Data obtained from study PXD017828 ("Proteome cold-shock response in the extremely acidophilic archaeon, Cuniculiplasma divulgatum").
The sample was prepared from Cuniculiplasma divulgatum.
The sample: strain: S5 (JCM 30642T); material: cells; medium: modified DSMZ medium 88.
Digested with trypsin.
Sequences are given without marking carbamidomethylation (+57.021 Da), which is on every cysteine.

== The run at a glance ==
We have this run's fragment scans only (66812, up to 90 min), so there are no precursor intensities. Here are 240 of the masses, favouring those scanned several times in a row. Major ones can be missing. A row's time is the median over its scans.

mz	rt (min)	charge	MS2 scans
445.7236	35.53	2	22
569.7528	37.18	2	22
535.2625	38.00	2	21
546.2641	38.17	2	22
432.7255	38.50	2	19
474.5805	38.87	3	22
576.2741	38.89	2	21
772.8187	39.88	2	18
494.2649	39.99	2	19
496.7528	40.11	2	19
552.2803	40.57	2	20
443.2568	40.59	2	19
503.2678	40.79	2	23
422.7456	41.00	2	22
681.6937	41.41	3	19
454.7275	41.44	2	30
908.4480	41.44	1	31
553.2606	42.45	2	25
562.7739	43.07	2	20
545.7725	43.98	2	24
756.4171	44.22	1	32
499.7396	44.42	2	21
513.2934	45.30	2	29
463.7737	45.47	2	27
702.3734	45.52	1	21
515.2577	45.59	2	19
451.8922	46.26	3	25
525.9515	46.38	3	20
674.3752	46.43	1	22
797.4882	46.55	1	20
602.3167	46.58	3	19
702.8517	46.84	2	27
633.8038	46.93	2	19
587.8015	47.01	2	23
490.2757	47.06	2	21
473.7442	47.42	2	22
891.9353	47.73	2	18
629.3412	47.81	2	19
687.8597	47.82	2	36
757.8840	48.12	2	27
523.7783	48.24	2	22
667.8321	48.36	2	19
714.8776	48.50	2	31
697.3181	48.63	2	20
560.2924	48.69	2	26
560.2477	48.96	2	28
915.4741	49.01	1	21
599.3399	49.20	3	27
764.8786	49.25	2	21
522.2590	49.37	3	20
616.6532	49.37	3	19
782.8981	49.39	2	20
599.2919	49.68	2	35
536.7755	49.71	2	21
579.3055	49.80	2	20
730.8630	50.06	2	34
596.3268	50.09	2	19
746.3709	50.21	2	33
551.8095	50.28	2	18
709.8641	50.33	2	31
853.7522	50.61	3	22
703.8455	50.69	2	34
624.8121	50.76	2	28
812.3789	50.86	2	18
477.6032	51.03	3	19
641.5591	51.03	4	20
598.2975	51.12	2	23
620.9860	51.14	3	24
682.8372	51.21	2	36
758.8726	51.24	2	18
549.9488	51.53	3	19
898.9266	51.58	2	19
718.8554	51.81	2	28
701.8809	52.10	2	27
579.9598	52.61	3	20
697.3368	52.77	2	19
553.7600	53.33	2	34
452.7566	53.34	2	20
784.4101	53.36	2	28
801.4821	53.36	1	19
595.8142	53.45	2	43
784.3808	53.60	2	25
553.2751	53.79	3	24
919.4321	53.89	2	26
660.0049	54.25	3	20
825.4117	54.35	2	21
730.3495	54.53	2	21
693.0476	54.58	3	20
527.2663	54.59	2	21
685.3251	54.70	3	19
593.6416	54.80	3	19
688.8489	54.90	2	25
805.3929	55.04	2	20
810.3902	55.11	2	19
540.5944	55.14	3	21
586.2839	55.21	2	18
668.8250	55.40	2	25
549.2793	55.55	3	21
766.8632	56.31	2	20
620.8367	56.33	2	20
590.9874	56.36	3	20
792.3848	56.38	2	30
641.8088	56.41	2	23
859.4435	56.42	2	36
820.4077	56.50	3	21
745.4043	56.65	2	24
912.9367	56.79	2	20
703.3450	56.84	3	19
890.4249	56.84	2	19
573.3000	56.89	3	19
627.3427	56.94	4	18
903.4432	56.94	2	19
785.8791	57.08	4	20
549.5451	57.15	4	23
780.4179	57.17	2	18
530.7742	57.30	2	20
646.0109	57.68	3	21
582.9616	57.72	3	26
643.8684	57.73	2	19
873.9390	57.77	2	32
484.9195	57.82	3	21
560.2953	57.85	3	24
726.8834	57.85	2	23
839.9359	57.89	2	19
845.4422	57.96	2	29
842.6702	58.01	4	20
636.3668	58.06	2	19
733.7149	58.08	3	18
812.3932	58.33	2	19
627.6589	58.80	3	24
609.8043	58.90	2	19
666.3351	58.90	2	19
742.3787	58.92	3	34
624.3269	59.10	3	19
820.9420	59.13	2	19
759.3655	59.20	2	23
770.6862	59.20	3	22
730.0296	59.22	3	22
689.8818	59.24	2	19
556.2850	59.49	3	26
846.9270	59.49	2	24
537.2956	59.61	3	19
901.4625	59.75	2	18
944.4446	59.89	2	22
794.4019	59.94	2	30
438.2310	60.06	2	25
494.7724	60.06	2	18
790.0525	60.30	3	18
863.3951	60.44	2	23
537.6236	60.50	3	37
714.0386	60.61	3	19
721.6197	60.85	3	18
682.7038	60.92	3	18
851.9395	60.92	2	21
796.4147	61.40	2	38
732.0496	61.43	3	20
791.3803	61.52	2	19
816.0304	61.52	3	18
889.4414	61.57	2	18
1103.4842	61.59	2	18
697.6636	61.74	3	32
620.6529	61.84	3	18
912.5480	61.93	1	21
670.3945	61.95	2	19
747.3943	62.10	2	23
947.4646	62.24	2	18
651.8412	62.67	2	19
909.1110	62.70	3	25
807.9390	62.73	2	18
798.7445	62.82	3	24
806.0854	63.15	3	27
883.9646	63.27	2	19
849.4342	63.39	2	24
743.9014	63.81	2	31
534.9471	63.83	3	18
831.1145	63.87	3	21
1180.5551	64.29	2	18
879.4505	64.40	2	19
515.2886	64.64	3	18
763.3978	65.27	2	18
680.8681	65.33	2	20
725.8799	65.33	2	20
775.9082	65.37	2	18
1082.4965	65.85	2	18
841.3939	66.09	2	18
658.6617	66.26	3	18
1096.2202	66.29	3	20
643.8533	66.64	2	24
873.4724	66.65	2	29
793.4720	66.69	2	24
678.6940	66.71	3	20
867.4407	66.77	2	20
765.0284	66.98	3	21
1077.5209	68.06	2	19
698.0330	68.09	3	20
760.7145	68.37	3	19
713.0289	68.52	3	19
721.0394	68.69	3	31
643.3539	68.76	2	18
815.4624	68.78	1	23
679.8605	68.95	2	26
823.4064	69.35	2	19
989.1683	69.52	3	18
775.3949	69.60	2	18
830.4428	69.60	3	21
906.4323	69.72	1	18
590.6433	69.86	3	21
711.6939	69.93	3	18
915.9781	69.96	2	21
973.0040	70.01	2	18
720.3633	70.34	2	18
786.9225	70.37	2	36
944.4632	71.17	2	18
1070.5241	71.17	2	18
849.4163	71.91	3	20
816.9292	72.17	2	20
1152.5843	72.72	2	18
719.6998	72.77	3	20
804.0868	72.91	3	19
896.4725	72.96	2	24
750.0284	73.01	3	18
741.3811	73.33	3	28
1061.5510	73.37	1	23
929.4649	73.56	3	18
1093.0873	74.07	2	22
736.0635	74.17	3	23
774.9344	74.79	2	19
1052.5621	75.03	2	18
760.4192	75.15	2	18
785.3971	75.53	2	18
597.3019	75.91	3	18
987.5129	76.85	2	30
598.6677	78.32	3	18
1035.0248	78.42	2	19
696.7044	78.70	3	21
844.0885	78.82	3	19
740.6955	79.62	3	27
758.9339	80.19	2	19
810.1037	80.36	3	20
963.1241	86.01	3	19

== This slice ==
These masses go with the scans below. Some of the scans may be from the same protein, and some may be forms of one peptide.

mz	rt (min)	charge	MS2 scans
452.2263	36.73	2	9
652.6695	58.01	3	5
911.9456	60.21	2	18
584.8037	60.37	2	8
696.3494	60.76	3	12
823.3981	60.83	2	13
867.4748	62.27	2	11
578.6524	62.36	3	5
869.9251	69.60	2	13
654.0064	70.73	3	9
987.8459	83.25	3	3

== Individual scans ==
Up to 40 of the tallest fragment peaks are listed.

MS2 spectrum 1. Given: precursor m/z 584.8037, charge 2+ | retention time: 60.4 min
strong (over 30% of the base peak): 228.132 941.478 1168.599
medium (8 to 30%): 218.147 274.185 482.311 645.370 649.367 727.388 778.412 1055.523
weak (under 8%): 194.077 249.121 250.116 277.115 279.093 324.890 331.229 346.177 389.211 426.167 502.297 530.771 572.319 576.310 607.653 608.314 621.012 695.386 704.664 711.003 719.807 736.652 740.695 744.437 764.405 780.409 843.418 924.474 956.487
Fragment ions:
274.185	y2
389.211	y3
502.297	y4
649.367	y5
778.412	y6
941.478	y7
1055.523	y8
228.132	b2
1168.599	precursor
249.121	internal EF-CO
277.115	internal EF
ID: INYEFLDVR 99%

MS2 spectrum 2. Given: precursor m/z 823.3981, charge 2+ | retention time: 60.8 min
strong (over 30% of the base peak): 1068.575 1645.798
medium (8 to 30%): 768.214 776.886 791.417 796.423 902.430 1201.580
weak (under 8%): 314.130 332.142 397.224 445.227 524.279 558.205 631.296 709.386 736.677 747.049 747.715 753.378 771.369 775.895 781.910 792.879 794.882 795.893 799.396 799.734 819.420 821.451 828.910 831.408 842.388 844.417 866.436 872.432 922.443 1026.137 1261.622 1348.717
Fragment ions:
902.430	y7
1201.580	y10
445.227	b4
631.296	b6
1645.798	precursor
ID: TTEIGEIPEEWDVK 90%

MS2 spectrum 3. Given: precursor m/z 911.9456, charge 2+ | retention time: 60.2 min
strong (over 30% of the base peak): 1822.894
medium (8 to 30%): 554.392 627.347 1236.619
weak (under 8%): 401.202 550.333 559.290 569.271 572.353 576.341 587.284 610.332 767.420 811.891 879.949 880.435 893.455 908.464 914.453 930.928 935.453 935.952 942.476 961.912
Fragment ions:
1236.619	y11
401.202	b4
587.284	b5
569.271	b5-H2O
559.290	a5
1822.894	precursor
ID: IADTWPYSINTEDAVK 60%

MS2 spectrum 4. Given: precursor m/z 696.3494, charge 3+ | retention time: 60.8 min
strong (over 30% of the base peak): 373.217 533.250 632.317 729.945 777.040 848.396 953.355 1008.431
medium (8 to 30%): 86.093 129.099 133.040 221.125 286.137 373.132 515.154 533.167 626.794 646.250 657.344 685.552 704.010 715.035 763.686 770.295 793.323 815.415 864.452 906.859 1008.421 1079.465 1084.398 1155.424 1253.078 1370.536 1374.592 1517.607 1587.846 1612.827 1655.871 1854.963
Fragment ions:
657.344	y11^2+
1612.827	y14
1854.963	y16
ID: MTEIGEIPEEWEAKPLSK 60%

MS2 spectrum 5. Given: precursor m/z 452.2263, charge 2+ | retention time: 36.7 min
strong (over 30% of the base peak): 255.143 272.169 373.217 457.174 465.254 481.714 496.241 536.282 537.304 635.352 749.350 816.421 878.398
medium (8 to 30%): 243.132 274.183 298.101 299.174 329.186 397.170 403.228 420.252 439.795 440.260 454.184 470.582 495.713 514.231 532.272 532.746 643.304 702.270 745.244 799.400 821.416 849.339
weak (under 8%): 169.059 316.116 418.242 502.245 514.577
Fragment ions:
274.183	y2
403.228	y3
532.272	y4
243.132	b2
643.304	y5-H2O
ID: ELEEEVR 90%

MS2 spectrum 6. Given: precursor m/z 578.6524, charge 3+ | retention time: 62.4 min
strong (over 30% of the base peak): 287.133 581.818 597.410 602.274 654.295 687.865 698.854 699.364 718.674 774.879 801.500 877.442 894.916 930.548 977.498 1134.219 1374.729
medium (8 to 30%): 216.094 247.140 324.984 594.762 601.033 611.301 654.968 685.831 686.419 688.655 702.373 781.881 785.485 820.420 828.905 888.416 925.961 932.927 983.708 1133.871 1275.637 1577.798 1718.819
Fragment ions:
820.420	y7
1374.729	y13
687.865	y13^2+
247.140	b2
ID: VFIPSTIGVYGPEVQK 60%

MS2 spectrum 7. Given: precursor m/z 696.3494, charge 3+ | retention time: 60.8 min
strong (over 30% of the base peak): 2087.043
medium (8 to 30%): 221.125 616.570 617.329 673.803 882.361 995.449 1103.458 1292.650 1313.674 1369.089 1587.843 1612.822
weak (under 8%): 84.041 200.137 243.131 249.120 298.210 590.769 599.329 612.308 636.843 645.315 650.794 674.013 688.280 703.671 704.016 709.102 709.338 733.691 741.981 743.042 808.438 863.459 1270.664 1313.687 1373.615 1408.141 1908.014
Fragment ions:
1313.674	y11
1612.822	y14
863.459	y15^2+
2087.043	precursor
ID: MTEIGEIPEEWEAKPLSK 60%

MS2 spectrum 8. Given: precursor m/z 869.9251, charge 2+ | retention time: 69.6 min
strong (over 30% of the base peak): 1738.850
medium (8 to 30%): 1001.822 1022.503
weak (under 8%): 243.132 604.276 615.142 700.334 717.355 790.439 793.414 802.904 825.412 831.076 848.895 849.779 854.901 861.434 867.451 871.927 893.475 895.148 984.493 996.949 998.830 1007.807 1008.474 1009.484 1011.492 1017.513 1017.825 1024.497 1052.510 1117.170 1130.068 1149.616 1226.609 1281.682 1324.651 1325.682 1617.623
Fragment ions:
1022.503	y8
604.276	b5
717.355	b6
700.334	b6-NH3
1738.850	precursor
ID: FDLNNLPFCQITEK 60%

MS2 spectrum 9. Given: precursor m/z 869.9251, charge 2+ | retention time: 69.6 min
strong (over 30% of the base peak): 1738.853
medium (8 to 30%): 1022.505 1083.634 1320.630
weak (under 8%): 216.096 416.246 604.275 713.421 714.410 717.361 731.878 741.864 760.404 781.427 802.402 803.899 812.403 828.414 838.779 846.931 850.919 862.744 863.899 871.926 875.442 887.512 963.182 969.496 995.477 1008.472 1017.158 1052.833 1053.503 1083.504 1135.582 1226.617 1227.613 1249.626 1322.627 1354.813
Fragment ions:
1022.505	y8
1135.582	y9
1249.626	y10
604.275	b5
717.361	b6
1738.853	precursor
ID: FDLNNLPFCQITEK 60%

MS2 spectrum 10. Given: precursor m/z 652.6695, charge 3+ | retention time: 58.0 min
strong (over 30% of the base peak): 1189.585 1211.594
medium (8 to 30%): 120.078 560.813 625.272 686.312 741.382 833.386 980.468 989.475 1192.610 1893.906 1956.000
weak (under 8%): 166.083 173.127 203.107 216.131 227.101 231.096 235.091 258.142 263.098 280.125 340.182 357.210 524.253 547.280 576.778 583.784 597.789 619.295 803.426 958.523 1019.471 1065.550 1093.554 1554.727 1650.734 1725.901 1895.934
Fragment ions:
958.523	y8
1725.901	y15
231.096	b2
216.131	y2-H2O
980.468	b9-H2O
1956.000	precursor
ID: TEIGEIPEEWEAKPLSK 60%

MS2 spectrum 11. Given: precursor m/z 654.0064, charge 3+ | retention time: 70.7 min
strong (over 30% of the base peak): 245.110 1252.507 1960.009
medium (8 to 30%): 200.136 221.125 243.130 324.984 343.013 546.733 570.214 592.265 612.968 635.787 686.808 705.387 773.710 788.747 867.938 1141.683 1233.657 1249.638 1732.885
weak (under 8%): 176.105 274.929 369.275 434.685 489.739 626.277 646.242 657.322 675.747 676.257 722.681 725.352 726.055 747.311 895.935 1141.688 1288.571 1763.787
Fragment ions:
705.387	y7
1732.885	y16
200.136	a2
1960.009	precursor
ID: NIDEVYHLASILSATGEK 60%

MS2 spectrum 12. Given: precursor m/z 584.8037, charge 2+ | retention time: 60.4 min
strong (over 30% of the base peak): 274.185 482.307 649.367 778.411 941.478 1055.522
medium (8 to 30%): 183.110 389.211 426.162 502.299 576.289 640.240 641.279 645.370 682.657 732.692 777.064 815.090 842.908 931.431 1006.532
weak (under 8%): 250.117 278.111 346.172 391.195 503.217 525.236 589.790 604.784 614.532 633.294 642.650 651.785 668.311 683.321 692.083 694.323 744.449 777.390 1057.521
The same precursor as scan 1 and at about the same time. The peaks in common include scan 1's y2, y3, y4, y5, y6, y7 and y8.
Fragment ions:
274.185	y2
389.211	y3
502.299	y4
649.367	y5
778.411	y6
941.478	y7
1055.522	y8
391.195	b3
503.217	b4-NH3
576.289	precursor-NH3^2+
250.117	internal NY-CO
278.111	internal NY
ID: INYEFLDVR 99%

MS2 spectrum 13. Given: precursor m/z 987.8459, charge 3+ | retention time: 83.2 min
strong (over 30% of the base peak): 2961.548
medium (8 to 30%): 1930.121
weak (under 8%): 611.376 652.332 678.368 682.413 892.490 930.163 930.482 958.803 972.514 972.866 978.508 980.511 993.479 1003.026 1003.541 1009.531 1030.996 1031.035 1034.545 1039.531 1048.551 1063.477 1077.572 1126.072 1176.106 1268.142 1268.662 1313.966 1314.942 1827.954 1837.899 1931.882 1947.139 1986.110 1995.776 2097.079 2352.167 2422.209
Fragment ions:
652.332	y5
1176.106	y20^2+
2422.209	y21
1268.142	y22^2+
611.376	b6
1048.551	b19^2+
1837.899	b17-NH3
1039.531	b19-H2O^2+
2961.548	precursor
ID: IAEILATADDEIQKVDEQITLTEQFK 60%

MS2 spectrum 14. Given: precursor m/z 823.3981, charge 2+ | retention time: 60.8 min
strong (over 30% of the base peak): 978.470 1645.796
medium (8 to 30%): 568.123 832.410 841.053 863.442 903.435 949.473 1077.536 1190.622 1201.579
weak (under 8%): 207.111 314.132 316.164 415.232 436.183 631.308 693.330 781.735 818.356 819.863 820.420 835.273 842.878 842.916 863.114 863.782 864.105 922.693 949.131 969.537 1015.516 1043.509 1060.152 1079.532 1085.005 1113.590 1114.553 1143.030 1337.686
Fragment ions:
1015.516	y8
1201.579	y10
314.132	b3-H2O
1645.796	precursor
ID: TTEIGEIPEEWDVK 60%

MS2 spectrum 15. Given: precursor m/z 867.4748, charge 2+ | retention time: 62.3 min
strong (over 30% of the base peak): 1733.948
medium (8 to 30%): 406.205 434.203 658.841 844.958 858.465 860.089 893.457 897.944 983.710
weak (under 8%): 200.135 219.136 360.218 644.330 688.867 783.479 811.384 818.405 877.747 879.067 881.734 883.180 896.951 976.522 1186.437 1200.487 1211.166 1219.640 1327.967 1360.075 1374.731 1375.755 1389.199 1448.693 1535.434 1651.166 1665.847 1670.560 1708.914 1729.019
Fragment ions:
976.522	y9
1374.731	y13
858.465	precursor-H2O^2+
1733.948	precursor
ID: VFIPSTIGVYGPEVQK 60%

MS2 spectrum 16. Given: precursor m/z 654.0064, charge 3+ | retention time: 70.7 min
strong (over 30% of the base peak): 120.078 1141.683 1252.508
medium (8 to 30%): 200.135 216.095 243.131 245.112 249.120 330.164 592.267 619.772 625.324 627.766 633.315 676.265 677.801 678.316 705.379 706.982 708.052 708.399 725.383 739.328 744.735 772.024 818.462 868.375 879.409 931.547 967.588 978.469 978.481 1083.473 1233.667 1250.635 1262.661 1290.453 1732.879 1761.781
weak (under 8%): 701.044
Fragment ions:
705.379	y7
818.462	y8
1732.879	y16
ID: NIDEVYHLASILSATGEK 60%

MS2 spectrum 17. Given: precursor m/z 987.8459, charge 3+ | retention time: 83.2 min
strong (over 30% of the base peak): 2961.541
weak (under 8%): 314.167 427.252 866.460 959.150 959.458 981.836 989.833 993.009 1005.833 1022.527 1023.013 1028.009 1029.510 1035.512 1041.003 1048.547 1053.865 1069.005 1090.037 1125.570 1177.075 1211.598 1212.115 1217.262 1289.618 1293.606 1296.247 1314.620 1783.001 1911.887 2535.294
Fragment ions:
866.460	y7
1090.037	y18^2+
1125.570	y19^2+
1211.598	y21^2+
2535.294	y22
314.167	b3
427.252	b4
1048.547	b19^2+
981.836	precursor-H2O^3+
2961.541	precursor
ID: IAEILATADDEIQKVDEQITLTEQFK 60%

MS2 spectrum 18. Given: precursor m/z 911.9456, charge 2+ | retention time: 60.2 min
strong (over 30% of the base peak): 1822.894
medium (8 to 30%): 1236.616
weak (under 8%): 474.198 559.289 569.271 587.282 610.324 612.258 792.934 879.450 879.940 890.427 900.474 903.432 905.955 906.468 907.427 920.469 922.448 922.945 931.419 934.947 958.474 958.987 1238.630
Fragment ions:
1236.616	y11
587.282	b5
958.474	y9-H2O
569.271	b5-H2O
559.289	a5
903.432	precursor-NH3^2+
1822.894	precursor
ID: IADTWPYSINTEDAVK 60%

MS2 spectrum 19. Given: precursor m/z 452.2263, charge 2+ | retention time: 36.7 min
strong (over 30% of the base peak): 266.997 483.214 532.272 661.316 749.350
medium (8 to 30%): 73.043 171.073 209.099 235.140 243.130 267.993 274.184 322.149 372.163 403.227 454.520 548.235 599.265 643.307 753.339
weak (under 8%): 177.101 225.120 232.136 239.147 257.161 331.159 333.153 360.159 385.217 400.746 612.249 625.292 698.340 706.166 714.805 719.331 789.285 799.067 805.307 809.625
Same precursor as scan 5 and at about the same time. Recurring here: that scan's b2, y2, y3 and y4.
Fragment ions:
274.184	y2
403.227	y3
532.272	y4
661.316	y5
331.159	y5^2+
243.130	b2
257.161	y2-NH3
385.217	y3-H2O
643.307	y5-H2O
322.149	y5-H2O^2+
225.120	b2-H2O
483.214	b4-H2O
612.249	b5-H2O
ID: ELEEEVR 98%

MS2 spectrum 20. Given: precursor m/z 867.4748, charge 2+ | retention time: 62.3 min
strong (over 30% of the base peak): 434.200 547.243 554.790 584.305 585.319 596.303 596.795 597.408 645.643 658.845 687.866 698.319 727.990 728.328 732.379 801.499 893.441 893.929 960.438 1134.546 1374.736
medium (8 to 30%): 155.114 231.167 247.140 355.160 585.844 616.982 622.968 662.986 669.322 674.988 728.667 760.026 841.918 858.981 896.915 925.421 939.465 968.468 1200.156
Fragment ions:
1374.736	y13
687.866	y13^2+
247.140	b2
858.981	precursor-NH3^2+
ID: VFIPSTIGVYGPEVQK 60%

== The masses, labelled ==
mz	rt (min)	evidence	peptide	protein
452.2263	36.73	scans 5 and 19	ELEEEVR	Nucleoside-diphosphate-sugar epimerase (A0A1N5TS33)
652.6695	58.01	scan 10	TEIGEIPEEWEAKPLSK (uncertain)	Type I restriction-modification system subunit S (A0A1N5VN14), if the peptide is right
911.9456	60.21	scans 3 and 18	IADTWPYSINTEDAVK (uncertain)	Nucleoside-diphosphate-sugar epimerase (A0A1N5TS33), if the peptide is right
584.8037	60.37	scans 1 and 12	INYEFLDVR	Nucleoside-diphosphate-sugar epimerase (A0A1N5TS33)
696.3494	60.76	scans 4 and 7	MTEIGEIPEEWEAKPLSK (uncertain)	Type I restriction-modification system subunit S (A0A1N5VN14), if the peptide is right
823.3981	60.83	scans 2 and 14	TTEIGEIPEEWDVK	Type I restriction-modification system subunit S (A0A1N5VN14)
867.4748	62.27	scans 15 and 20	VFIPSTIGVYGPEVQK (uncertain)	Nucleoside-diphosphate-sugar epimerase (A0A1N5TS33), if the peptide is right
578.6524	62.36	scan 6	VFIPSTIGVYGPEVQK (uncertain)	Nucleoside-diphosphate-sugar epimerase (A0A1N5TS33), if the peptide is right
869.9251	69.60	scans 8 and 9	FDLNNLPFCQITEK (uncertain)	Type I restriction-modification system subunit S (A0A1N5VN14), if the peptide is right
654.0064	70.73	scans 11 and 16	NIDEVYHLASILSATGEK (uncertain)	Nucleoside-diphosphate-sugar epimerase (A0A1N5TS33), if the peptide is right
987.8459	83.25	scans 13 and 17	IAEILATADDEIQKVDEQITLTEQFK (uncertain)	Type I restriction-modification system subunit S (A0A1N5VN14), if the peptide is right

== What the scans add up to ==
- Scans 1, 5, 12 and 19: 2 peptides of Nucleoside-diphosphate-sugar epimerase (CPM_0638, A0A1N5TS33). These scans cover residues 46-54 and 250-256 of its 315 residues. Scans 3, 6, 11, 15, 16, 18 and 20 may belong here too.